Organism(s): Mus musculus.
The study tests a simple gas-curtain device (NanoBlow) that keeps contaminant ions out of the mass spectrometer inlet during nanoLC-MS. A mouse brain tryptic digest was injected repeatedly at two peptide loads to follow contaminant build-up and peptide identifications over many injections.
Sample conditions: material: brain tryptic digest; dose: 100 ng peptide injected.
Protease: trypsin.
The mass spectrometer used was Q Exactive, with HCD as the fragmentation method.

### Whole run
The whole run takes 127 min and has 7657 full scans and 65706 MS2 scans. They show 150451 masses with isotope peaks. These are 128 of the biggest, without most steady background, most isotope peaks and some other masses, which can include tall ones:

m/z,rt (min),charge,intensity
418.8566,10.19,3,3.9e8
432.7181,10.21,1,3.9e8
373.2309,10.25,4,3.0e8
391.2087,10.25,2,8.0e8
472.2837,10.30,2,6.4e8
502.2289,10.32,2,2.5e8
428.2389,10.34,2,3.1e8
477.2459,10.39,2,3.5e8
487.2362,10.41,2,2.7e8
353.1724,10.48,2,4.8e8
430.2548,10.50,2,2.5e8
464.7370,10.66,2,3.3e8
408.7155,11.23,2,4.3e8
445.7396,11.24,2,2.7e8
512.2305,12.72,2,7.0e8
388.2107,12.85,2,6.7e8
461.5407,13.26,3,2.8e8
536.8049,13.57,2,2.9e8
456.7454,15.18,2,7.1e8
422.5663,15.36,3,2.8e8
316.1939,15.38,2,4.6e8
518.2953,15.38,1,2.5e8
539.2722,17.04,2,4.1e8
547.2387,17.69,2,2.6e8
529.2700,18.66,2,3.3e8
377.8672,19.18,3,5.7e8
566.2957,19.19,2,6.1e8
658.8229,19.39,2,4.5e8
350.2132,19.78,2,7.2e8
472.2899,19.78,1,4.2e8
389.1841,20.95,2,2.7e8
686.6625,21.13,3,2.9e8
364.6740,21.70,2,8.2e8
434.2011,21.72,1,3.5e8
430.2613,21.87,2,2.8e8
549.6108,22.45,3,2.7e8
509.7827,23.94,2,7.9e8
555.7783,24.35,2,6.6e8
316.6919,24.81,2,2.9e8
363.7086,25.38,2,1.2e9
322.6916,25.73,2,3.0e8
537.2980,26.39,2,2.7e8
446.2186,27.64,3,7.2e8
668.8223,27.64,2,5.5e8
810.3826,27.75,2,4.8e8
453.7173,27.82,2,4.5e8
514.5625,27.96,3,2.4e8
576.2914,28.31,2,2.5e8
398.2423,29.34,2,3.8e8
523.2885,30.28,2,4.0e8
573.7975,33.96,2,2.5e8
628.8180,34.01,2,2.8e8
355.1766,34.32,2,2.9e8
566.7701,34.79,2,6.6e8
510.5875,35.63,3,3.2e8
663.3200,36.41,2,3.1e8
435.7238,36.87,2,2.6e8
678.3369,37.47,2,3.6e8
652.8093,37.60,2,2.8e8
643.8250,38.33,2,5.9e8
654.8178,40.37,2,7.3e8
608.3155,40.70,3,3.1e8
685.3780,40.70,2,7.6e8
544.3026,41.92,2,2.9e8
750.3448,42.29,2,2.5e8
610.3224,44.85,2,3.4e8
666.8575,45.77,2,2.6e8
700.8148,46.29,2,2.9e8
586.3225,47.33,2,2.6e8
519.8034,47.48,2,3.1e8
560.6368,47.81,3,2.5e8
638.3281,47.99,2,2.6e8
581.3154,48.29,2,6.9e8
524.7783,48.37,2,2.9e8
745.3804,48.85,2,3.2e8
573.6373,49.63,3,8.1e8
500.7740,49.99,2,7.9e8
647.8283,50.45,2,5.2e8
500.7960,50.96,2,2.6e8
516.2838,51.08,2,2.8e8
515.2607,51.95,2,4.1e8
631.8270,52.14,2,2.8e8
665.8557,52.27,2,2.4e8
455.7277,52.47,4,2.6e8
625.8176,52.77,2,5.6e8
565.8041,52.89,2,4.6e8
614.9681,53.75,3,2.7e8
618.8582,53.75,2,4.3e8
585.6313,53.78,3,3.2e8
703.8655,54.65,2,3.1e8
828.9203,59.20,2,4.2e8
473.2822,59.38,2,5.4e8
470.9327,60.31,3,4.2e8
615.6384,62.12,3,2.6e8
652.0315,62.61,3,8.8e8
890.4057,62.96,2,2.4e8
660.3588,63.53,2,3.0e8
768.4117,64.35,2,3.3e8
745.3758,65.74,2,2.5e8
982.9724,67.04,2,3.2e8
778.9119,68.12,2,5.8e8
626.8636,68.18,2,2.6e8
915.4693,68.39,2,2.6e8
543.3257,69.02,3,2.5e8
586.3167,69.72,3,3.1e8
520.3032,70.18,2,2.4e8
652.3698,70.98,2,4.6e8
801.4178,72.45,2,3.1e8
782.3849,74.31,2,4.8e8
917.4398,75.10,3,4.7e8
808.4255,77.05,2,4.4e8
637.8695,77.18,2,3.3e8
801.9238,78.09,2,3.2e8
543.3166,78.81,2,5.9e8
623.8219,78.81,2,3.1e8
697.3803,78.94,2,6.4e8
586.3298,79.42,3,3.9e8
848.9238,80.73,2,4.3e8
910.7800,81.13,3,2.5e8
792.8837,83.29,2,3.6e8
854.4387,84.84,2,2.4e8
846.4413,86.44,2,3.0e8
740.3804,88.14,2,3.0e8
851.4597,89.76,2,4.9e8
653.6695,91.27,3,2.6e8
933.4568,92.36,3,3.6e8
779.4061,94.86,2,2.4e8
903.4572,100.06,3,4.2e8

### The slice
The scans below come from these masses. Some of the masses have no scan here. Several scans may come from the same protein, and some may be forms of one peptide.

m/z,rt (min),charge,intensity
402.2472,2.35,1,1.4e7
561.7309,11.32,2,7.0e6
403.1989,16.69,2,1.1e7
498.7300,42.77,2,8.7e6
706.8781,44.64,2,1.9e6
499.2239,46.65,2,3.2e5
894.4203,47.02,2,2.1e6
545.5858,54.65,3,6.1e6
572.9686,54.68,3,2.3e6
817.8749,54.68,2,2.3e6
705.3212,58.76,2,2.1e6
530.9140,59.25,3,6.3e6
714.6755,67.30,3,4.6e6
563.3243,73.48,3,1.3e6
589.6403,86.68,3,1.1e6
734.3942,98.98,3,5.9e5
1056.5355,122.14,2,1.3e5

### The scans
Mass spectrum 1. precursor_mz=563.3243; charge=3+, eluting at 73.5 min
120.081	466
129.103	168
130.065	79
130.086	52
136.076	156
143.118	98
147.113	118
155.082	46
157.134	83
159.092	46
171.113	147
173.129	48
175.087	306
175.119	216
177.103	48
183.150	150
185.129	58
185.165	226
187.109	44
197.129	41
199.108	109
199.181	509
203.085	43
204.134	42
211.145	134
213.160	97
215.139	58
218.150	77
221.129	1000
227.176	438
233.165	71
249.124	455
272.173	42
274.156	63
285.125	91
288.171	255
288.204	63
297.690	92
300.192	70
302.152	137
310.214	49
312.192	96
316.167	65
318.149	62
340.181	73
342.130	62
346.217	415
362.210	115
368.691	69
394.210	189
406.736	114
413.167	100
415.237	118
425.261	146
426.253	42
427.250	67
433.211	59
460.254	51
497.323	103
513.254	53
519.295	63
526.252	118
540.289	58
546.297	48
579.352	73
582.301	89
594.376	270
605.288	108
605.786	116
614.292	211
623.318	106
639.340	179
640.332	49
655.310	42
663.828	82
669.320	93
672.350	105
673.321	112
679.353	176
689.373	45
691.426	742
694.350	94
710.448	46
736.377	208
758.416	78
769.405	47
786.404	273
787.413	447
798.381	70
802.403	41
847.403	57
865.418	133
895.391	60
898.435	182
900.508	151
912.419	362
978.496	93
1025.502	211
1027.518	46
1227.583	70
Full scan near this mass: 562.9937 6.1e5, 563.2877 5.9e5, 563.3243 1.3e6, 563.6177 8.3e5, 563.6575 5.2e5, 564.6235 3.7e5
Candidate peptides:
1. TPLVSVLLEGPPH(+57.02)SGK (0.40)
Protein: Vesicle-fusing ATPase (Nsf, P46460), if the peptide is right
Fragment assignments: 129.10: y1-H2O+; 130.09: y1-NH3+; 147.11: y1+; 171.11: a2+; 187.11: y2-NH3+; 199.11: b2+; 204.13: y2+; 312.19: b3+; 340.18: y6++; 368.69: y7++; 433.21: y8++; 546.30: y10++; 579.35: b6-H2O+; 582.30: y5+; 679.35: y6+; 710.45: b7+; 736.38: y7+; 847.40: y8-H2O+; 865.42: y8+; 978.50: y9+

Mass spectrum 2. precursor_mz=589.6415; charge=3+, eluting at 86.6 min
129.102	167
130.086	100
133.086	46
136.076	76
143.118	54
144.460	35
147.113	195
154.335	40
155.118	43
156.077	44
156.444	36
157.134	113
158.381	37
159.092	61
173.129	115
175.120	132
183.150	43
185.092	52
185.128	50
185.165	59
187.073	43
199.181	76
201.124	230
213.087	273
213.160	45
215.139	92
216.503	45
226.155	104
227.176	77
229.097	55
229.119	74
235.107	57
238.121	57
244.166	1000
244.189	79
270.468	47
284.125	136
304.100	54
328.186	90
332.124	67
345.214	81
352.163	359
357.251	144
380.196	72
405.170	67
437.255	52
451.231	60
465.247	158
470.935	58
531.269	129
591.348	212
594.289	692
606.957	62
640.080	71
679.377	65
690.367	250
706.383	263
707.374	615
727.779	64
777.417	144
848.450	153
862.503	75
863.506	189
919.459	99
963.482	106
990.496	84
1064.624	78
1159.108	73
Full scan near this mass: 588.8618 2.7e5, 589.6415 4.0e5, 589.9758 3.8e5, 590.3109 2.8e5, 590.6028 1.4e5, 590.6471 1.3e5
Candidate peptides:
1. DVHLEIPDAADSFIPK (0.99)
Protein: RAB11-binding protein RELCH (Relch, Q148V7)
Fragment assignments: 129.10: y1-H2O+; 130.09: y1-NH3+; 147.11: y1+; 185.09: int. PD-CO; 187.07: int. DA; 213.09: int. PD; 226.16: y2-H2O+; 235.11: int. SF; 244.17: y2+; 284.13: int. PDA; 352.16: b3+; 357.25: y3+; 380.20: int. HLE; 437.26: a4+; 451.23: b8-H2O++; 465.25: b4+; 531.27: b10++; 591.35: y5+; 594.29: b5+; 679.38: a6+; 706.38: y6+; 707.37: b6+; 777.42: y7+; 848.45: y8+; 919.46: b8+; 963.48: y9+; 990.50: b9+

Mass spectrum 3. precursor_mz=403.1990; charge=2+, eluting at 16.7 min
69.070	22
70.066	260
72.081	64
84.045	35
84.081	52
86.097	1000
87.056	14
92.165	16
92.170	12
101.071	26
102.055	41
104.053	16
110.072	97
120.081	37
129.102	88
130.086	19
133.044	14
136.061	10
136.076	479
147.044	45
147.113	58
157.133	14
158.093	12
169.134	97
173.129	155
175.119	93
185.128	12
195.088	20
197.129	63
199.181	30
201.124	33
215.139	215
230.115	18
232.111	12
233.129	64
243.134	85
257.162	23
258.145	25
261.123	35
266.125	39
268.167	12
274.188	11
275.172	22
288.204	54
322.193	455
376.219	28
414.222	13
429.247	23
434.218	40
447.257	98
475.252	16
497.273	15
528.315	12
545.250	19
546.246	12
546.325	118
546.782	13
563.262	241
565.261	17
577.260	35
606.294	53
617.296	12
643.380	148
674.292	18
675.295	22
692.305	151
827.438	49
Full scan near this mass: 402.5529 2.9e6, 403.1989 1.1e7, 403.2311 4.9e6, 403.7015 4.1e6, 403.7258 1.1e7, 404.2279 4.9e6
Candidate peptides: unknown

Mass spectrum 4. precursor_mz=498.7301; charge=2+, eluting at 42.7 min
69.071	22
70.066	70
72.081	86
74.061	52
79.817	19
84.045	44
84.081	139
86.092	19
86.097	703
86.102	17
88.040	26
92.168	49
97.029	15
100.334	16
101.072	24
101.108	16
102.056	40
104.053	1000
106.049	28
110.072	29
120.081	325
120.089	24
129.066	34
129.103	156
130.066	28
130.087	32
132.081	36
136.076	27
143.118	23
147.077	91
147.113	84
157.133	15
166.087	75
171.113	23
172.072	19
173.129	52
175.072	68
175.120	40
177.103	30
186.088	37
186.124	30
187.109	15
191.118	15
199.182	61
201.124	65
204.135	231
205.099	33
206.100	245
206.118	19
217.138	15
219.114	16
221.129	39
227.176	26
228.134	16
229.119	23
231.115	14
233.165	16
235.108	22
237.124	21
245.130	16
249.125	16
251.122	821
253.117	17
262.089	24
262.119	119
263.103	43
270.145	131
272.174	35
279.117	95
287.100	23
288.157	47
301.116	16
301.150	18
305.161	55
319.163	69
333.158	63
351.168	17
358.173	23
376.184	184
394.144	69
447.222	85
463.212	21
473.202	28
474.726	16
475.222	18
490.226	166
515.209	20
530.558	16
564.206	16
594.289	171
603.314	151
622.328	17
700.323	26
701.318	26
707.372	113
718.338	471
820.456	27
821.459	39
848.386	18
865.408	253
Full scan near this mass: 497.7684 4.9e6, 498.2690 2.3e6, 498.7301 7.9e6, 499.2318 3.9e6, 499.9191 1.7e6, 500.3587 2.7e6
Candidate peptides:
1. MFDLNGDGK (0.99)
Protein: Calretinin (Calb2, Q08331)
Fragment assignments: 84.08: immonium K-NH3; 86.10: immonium L/I; 88.04: immonium D; 101.11: immonium K; 104.05: immonium M; 120.08: immonium F; 129.10: y1-H2O+; 130.09: y1-NH3+; 147.11: y1+; 172.07: int. NG; 186.12: y2-H2O+; 187.11: y2-NH3+; 201.12: int. DL-CO; 204.14: y2+; 228.13: int. LN; 229.12: int. DL; 235.11: int. FD-CO; 251.12: a2+; 263.10: int. FD; 279.12: b2+; 287.10: int. NGD; 301.15: y3-H2O+; 319.16: y3+; 358.17: y4-H2O+; 376.18: y4+; 394.14: b3+; 473.20: y5-NH3+; 490.23: y5+; 603.31: y6+; 700.32: y7-H2O+; 701.32: y7-NH3+; 718.34: y7+; 848.39: y8-NH3+; 865.41: y8+

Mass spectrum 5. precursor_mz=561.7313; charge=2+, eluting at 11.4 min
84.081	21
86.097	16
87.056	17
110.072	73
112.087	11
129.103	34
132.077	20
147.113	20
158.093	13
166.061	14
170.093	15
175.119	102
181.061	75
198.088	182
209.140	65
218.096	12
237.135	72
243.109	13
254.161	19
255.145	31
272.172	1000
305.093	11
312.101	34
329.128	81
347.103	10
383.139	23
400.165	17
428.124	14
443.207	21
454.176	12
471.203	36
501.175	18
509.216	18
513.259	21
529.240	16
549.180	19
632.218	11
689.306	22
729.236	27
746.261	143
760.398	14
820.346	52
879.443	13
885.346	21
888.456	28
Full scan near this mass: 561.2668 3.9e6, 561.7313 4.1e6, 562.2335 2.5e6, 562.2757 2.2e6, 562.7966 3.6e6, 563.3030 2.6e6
Candidate peptides: unknown

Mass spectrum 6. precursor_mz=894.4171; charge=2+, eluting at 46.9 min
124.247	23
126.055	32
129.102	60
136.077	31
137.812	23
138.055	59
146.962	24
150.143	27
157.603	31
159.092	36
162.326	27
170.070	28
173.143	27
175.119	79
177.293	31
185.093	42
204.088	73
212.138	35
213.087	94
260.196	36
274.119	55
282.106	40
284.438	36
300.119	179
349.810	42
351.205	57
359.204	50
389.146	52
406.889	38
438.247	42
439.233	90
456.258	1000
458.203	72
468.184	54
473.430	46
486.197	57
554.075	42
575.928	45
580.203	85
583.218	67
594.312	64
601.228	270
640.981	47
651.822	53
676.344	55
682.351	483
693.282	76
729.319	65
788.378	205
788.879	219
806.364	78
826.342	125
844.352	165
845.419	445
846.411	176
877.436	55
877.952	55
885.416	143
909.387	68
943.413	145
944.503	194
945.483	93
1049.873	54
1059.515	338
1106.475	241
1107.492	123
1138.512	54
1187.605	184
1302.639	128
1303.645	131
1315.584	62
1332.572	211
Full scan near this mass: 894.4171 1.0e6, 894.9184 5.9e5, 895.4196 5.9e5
Candidate peptides:
1. PDSWDKDVYPEPPSR (0.99)
Protein: NADH dehydrogenase [ubiquinone] 1 beta subcomplex subunit 10 (Ndufb10, Q9DCS9)
Fragment assignments: 136.08: immonium Y; 159.09: immonium W; 175.12: y1+; 185.09: a2+; 213.09: b2+; 274.12: int. SW; 282.11: b3-H2O+; 300.12: b3+; 359.20: y3+; 389.15: int. DSW; 438.25: y4-H2O+; 439.23: y4-NH3+; 456.26: y4+; 458.20: a4+; 468.18: b4-H2O+; 486.20: b4+; 583.22: b5-H2O+; 594.31: y10++; 601.23: b5+; 651.82: y11++; 682.35: y6+; 729.32: b6+; 788.38: y13++; 788.88: y13++ 13C; 826.34: b7-H2O+; 844.35: b7+; 845.42: y7+; 885.42: parent-H2O++; 943.41: b8+; 1059.52: y9+; 1106.48: b9+; 1187.61: y10+; 1302.64: y11+; 1303.65: y11+ 13C; 1332.57: b11+

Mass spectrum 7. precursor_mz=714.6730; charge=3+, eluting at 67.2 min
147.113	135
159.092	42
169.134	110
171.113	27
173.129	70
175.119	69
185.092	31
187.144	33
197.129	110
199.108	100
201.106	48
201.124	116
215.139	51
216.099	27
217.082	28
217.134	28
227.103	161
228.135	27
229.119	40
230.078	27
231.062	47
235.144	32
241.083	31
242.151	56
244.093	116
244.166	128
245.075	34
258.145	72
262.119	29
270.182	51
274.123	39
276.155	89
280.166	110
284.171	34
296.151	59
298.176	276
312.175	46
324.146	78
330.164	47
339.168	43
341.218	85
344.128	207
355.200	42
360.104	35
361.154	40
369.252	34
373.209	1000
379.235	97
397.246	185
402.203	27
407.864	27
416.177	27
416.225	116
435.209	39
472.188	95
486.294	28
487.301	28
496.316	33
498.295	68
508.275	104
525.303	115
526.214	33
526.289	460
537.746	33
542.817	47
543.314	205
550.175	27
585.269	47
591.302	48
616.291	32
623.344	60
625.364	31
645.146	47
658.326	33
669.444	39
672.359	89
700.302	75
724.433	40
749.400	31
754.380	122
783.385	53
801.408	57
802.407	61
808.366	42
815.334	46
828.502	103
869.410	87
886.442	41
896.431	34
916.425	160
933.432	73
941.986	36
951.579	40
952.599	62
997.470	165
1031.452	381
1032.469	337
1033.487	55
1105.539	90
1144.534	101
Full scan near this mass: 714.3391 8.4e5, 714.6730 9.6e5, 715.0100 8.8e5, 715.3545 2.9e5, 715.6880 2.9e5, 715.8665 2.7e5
Candidate peptides:
1. PVTVEPMDQLDDEEGLPEK picked at isotope +1 (0.90)
Protein: Non-POU domain-containing octamer-binding protein (Nono, Q99K48)
Fragment assignments: 147.11: y1+; 169.13: a2+; 171.11: int. GL; 173.13: int. VT-CO; 197.13: b2+; 199.11: int. EP-CO; 201.12: int. VT; 216.10: int. DQ-CO; 217.08: int. DE-CO; 227.10: int. EP; 229.12: int. VE; 231.06: int. DD; 242.15: int. QL; 244.09: int. DQ; 245.08: int. DE; 258.15: y2-H2O+; 270.18: a3+; 276.16: y2+; 280.17: b3-H2O+; 298.18: b3+; 330.16: int. TVE; 344.13: int. PMD; 355.20: y3-H2O+; 360.10: int. DDE; 369.25: a4+; 373.21: y3+; 379.24: b4-H2O+; 397.25: b4+; 472.19: int. PMDQ; 486.29: y4+; 498.30: a5+; 508.28: b5-H2O+; 525.30: y5-H2O+; 526.29: b5+; 543.31: y5+; 585.27: int. PMDQL; 623.34: b6+; 672.36: y6+; 700.30: int. PMDQLD; 754.38: b7+; 783.39: y7-H2O+; 801.41: y7+; 802.41: y7+ 13C; 808.37: y14++; 869.41: b8+; 916.43: y8+; 997.47: b9+; 1031.45: y9+; 1144.53: y10+

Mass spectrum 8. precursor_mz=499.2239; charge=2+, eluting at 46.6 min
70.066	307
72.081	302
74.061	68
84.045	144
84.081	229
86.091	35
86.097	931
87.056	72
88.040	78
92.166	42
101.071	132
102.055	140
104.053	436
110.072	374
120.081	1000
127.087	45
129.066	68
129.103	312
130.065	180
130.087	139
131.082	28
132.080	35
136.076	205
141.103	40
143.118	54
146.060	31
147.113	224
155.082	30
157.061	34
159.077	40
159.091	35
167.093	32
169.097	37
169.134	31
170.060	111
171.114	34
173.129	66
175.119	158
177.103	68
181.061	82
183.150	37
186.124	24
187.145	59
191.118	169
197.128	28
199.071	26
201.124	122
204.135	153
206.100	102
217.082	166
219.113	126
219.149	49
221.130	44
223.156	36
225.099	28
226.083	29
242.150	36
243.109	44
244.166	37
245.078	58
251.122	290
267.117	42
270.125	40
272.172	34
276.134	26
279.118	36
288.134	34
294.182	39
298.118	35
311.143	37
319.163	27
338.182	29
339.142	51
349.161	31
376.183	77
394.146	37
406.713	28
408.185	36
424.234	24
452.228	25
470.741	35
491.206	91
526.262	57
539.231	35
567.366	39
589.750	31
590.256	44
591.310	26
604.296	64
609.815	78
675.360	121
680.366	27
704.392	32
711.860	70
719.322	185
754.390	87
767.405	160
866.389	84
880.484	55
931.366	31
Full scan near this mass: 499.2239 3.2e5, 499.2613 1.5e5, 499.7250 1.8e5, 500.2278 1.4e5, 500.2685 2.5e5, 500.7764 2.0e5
Relative to scan 4, the neutral mass is about 0.99 Da heavier. Recurring here: that scan's b2+, b3+, y1+, y2+, y3+ and y4+. Shifted by that mass: scan 4's y5+ to 491.21, y6+ to 604.30, y7+ to 719.32, y8+ to 866.39.
Candidate peptides:
1. MFDLN(+0.98)GDGK (0.98)
Protein: Calretinin (Calb2, Q08331)
Fragment assignments: 84.08: immonium K-NH3; 86.10: immonium L/I; 88.04: immonium D; 104.05: immonium M; 120.08: immonium F; 129.10: y1-H2O+; 130.09: y1-NH3+; 147.11: y1+; 186.12: y2-H2O+; 204.14: y2+; 251.12: a2+; 279.12: b2+; 319.16: y3+; 376.18: y4+; 394.15: b3+; 491.21: y5+; 604.30: y6+; 719.32: y7+; 866.39: y8+

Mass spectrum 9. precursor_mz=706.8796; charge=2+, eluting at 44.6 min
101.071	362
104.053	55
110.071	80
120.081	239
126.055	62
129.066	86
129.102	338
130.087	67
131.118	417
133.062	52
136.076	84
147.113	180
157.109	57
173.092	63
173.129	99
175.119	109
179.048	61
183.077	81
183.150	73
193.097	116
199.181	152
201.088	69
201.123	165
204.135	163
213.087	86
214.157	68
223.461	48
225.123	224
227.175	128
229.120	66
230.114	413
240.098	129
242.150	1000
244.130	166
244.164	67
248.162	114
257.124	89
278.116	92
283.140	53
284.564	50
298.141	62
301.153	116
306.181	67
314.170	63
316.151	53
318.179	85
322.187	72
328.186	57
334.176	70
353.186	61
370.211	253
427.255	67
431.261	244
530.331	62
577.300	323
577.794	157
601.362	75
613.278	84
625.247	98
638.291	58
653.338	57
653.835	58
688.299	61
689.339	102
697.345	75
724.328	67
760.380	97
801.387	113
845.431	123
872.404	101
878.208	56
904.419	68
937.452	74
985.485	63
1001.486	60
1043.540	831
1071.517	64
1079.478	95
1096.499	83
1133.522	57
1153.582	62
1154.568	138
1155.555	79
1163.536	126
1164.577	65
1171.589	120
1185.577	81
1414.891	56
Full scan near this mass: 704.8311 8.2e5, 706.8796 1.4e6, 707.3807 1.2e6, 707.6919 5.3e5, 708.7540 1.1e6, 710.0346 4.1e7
Candidate peptides:
1. LQQPDTEAVLNGK (0.99)
Protein: Methylosome subunit pICln (Icln, P97506)
Fragment assignments: 101.07: immonium Q; 129.10: y1-H2O+; 130.09: y1-NH3+; 147.11: y1+; 204.14: y2+; 214.16: a2+; 225.12: b2-NH3+; 242.15: b2+; 301.15: y3-NH3+; 318.18: y3+; 353.19: b3-NH3+; 370.21: b3+; 431.26: y4+; 530.33: y5+; 577.30: y11-H2O++; 577.79: y11-NH3++; 601.36: y6+; 1043.54: y10+; 1153.58: y11-H2O+; 1154.57: y11-NH3+; 1171.59: y11+

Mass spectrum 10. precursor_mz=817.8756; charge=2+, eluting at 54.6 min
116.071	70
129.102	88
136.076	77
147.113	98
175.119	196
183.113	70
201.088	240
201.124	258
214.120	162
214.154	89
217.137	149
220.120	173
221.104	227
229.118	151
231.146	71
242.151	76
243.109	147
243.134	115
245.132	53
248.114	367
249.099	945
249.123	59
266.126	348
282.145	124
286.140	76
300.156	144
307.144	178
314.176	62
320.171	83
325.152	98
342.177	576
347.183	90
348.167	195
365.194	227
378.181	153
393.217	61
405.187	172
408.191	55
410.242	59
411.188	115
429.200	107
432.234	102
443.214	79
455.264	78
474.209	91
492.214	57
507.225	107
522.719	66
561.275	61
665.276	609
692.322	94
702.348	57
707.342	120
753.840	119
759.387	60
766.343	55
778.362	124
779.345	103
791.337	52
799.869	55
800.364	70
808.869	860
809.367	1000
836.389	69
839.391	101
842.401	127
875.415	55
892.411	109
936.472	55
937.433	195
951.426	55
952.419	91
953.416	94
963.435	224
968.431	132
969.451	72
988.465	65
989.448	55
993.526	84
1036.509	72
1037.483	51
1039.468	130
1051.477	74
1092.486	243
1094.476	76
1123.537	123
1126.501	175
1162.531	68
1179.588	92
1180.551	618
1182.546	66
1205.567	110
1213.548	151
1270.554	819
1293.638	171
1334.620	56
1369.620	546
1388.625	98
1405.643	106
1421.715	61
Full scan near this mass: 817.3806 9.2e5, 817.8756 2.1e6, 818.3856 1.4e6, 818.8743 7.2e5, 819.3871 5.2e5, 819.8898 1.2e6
Candidate peptides:
1. QHVGSSAEFMEAWR (0.99)
Protein: Calretinin (Calb2, Q08331)
Fragment assignments: 175.12: y1+; 201.09: int. AE; 248.11: b2-H2O+; 249.10: b2-NH3+; 266.13: b2+; 325.15: b7-H2O++; 347.18: b3-H2O+; 348.17: b3-NH3+; 365.19: b3+; 405.19: b4-NH3+; 432.23: y3+; 561.28: y4+; 692.32: y5+; 753.84: y13++; 808.87: parent-H2O++; 809.37: parent-NH3++; 839.39: y6+; 968.43: y7+; 1039.47: y8+; 1126.50: y9+; 1270.55: y11+; 1369.62: y12+

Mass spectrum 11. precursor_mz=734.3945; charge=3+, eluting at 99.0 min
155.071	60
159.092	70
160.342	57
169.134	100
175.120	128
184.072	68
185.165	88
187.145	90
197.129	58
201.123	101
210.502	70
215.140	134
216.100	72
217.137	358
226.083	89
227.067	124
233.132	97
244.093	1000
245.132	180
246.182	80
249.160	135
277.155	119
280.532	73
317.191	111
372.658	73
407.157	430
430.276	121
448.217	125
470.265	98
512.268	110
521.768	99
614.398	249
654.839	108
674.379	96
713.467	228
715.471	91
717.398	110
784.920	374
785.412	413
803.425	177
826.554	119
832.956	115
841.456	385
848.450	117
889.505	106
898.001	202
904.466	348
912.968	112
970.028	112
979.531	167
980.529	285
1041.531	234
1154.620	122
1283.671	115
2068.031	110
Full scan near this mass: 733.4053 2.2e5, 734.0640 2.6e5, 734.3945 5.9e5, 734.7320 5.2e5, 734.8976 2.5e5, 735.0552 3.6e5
Candidate peptides:
1. DQYLLTALELHTELLESGR (0.99)
Protein: RAB11-binding protein RELCH (Relch, Q148V7)
Fragment assignments: 175.12: y1+; 187.15: int. LT-CO; 197.13: int. LT-H2O; 215.14: int. LT; 216.10: a2+; 226.08: b2-H2O+; 227.07: b2-NH3+; 244.09: b2+; 249.16: int. YL-CO; 277.16: int. YL; 407.16: b3+; 448.22: y4+; 512.27: y9-H2O++; 674.38: y6+; 784.92: y14++; 785.41: y7-H2O+; 803.43: y7+; 832.96: y15-NH3++; 841.46: y15++; 898.00: y16++; 904.47: y8+; 979.53: y17++; 1041.53: y9+; 1154.62: y10+; 1283.67: y11+

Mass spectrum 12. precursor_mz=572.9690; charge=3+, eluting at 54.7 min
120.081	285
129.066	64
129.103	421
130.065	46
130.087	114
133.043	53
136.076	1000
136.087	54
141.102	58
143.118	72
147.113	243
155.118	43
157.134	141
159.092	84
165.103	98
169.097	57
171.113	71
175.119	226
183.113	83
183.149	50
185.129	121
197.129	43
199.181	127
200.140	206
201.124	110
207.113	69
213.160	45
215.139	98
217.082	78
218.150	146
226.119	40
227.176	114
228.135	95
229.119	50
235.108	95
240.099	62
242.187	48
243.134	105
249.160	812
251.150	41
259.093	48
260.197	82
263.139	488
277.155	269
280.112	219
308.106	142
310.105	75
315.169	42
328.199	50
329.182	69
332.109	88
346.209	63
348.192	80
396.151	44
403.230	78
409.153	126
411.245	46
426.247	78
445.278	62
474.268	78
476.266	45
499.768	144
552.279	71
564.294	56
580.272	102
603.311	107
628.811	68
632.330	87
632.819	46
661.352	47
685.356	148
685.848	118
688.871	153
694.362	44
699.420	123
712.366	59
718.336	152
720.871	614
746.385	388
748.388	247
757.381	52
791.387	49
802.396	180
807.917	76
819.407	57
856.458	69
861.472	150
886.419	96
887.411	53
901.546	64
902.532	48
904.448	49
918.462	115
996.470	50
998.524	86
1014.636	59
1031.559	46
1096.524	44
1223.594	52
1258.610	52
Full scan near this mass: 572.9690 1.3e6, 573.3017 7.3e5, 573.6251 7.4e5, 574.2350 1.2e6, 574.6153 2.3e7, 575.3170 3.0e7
Candidate peptides:
1. LYALEEHLSSEVQAK (0.99)
Protein: Rho-associated protein kinase 2 (Rock2, P70336)
Fragment assignments: 129.10: y1-H2O+; 130.09: y1-NH3+; 136.08: immonium Y; 147.11: y1+; 200.14: y2-H2O+; 201.12: y2-NH3+; 218.15: y2+; 249.16: a2+; 277.16: b2+; 328.20: y3-H2O+; 329.18: y3-NH3+; 346.21: y3+; 348.19: b3+; 396.15: int. EEH; 445.28: y4+; 499.77: y9++; 564.29: y10++; 628.81: y11++; 661.35: y6+; 685.36: y12++; 720.87: y13++; 748.39: y7+; 802.40: y14++; 861.47: y8+; 998.52: y9+

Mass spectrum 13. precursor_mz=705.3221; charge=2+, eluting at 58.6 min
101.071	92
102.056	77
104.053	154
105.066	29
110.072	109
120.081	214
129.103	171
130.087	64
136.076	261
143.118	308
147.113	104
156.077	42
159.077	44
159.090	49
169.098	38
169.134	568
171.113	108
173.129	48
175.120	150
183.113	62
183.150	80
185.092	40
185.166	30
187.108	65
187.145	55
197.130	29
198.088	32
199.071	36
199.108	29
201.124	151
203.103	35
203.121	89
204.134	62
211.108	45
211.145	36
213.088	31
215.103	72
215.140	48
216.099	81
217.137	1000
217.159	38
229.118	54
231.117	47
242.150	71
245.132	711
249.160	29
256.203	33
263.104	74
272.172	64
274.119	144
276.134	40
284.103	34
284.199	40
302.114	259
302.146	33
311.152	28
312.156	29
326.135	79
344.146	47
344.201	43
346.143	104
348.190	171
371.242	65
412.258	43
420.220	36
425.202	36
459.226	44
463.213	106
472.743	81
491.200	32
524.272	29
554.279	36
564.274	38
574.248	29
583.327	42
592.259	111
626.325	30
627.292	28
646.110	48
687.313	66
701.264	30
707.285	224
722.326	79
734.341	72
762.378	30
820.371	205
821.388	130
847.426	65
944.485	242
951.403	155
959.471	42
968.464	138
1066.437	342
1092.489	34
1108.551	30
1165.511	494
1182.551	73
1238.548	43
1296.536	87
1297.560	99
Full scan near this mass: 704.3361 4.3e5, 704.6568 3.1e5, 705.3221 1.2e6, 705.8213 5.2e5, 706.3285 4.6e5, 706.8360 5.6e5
Candidate peptides:
1. IMVDMLDEDGSGK (0.99)
Protein: Calpain-2 catalytic subunit (Capn2, O08529)
Fragment assignments: 102.06: immonium E; 104.05: immonium M; 129.10: y1-H2O+; 130.09: y1-NH3+; 147.11: y1+; 187.11: y2-NH3+; 204.13: y2+; 217.14: a2+; 245.13: b2+; 344.20: b3+; 346.14: int. MVD; 348.19: y4+; 459.23: b4+; 463.21: y5+; 574.25: y6-H2O+; 592.26: y6+; 707.29: y7+; 820.37: y8+; 951.40: y9+; 1066.44: y10+; 1165.51: y11+; 1296.54: y12+

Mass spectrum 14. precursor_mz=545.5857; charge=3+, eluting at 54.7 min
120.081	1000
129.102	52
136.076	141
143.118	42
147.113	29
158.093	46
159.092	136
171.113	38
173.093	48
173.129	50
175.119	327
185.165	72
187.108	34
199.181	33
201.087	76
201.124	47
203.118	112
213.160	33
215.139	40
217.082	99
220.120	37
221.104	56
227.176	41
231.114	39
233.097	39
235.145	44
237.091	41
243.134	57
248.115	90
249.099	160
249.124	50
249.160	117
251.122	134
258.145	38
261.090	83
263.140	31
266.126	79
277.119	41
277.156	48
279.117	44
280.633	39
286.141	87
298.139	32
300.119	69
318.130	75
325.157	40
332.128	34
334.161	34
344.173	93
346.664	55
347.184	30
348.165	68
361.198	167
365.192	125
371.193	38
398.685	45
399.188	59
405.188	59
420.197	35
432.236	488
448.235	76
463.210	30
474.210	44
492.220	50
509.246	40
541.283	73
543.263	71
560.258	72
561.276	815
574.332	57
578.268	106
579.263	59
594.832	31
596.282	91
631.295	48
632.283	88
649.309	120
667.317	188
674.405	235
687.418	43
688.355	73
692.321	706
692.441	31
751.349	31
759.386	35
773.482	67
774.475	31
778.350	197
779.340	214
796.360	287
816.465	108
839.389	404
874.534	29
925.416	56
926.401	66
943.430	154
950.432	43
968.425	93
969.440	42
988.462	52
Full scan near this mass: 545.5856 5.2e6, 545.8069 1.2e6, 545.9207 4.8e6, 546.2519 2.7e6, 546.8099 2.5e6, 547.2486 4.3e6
Same neutral mass as scan 10, at another charge and at about the same time. Shared peaks include scan 10's b2+, b3+, y1+, y3+, y4+, y5+, y6+ and y7+.
Candidate peptides:
1. QHVGSSAEFMEAWR (0.99)
Protein: Calretinin (Calb2, Q08331)
Fragment assignments: 120.08: immonium F; 158.09: y1-NH3+; 159.09: immonium W; 173.09: int. AE-CO; 175.12: y1+; 201.09: int. AE; 233.10: int. ME-CO; 248.12: b2-H2O+; 249.10: b2-NH3+; 249.12: int. EF-CO; 251.12: int. FM-CO; 261.09: int. ME; 266.13: b2+; 277.12: int. EF; 279.12: int. FM; 325.16: b7-H2O++; 332.13: int. MEA; 334.16: b7++; 344.17: y2-NH3+; 346.66: y5++; 347.18: b3-H2O+; 348.17: b3-NH3+; 361.20: y2+; 365.19: b3+; 398.69: b8++; 405.19: b4-NH3+; 420.20: y6++; 432.24: y3+; 463.21: b9-H2O++; 492.22: b5-NH3+; 509.25: b5+; 543.26: y4-H2O+; 561.28: y4+; 578.27: b6-H2O+; 596.28: b6+; 649.31: b7-H2O+; 667.32: b7+; 692.32: y5+; 778.35: b8-H2O+; 779.34: b8-NH3+; 796.36: b8+; 839.39: y6+; 925.42: b9-H2O+; 926.40: b9-NH3+; 943.43: b9+; 968.43: y7+

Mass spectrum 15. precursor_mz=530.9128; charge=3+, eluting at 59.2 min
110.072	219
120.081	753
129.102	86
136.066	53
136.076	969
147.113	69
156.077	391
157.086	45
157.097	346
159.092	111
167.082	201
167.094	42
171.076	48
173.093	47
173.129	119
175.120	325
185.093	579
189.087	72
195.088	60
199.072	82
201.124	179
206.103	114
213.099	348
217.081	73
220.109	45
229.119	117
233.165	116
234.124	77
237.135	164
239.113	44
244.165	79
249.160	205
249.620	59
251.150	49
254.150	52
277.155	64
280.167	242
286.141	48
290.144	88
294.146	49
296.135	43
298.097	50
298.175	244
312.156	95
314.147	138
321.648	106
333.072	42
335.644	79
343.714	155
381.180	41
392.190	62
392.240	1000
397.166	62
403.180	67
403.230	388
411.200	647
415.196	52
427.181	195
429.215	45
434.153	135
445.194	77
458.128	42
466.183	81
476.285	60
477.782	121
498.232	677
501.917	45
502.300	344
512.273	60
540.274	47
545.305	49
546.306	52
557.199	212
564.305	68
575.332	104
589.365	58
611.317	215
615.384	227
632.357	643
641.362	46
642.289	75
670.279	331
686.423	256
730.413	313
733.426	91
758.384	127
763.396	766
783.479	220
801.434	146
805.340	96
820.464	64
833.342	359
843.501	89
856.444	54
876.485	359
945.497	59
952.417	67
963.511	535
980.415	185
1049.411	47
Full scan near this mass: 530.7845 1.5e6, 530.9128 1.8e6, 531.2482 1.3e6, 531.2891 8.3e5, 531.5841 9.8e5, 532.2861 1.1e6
Candidate peptides:
1. VHC(+57.02)C(+57.02)LYFISPTGH (0.99)
Protein: Neuronal-specific septin-3 (Septin3, Q9Z1S5)
Fragment assignments: 110.07: immonium H; 120.08: immonium F; 136.08: immonium Y; 156.08: y1+; 195.09: y2-H2O+; 206.10: y4++; 213.10: y2+; 237.14: b2+; 249.62: y5++; 280.17: int. ISP-H2O; 286.14: int. SPT; 296.14: y3-H2O+; 298.18: int. ISP; 314.15: y3+; 335.64: b5++; 397.17: b3+; 411.20: y4+; 434.15: int. C(+57.02)C(+57.02)L; 458.13: int. HC(+57.02)C(+57.02); 498.23: y5+; 557.20: b4+; 611.32: y6+; 642.29: a5+; 670.28: b5+; 758.38: y7+; 833.34: b6+; 952.42: a7+; 980.42: b7+

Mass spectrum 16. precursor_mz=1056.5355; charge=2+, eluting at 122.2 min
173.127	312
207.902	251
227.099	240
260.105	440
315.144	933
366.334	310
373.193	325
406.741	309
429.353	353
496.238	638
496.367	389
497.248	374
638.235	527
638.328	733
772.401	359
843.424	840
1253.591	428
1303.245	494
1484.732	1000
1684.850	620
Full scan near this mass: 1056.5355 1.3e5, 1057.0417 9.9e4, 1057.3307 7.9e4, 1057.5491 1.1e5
Candidate peptides:
1. WAGLSIGQDIEVALYSFDK (0.90)
Protein: Vesicle-fusing ATPase (Nsf, P46460)
Fragment assignments: 315.14: b3+; 496.24: y4+; 497.25: b5-H2O+; 772.40: y6+; 843.42: y7+; 1484.73: y13+; 1684.85: y15+

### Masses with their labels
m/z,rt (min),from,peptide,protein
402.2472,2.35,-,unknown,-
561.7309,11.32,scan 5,unknown,-
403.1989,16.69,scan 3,unknown,-
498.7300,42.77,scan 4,MFDLNGDGK,Calb2
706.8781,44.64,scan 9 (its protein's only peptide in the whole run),LQQPDTEAVLNGK,Icln (rests on one peptide)
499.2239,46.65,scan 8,MFDLN(+0.98)GDGK,Calb2
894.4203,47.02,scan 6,PDSWDKDVYPEPPSR,Ndufb10
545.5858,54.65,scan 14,QHVGSSAEFMEAWR,Calb2
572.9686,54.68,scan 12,LYALEEHLSSEVQAK,Rock2
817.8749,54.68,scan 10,QHVGSSAEFMEAWR,Calb2
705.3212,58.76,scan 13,IMVDMLDEDGSGK,Capn2
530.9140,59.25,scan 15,VHC(+57.02)C(+57.02)LYFISPTGH,Septin3
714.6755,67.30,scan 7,PVTVEPMDQLDDEEGLPEK picked at isotope +1,Nono
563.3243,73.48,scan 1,TPLVSVLLEGPPH(+57.02)SGK (only a guess),"Nsf, if the peptide is right"
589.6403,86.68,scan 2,DVHLEIPDAADSFIPK,Relch
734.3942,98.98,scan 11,DQYLLTALELHTELLESGR,Relch
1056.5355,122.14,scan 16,WAGLSIGQDIEVALYSFDK,Nsf

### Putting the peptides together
- Scans 2 and 11: 2 peptides of RAB11-binding protein RELCH (Relch, Q148V7). These scans cover residues 104-122 and 435-450 of its 1216 residues.
- Scans 4, 8, 10 and 14: 2 peptides of Calretinin (Calb2, Q08331). These scans cover residues 104-117 and 162-170 of its 271 residues.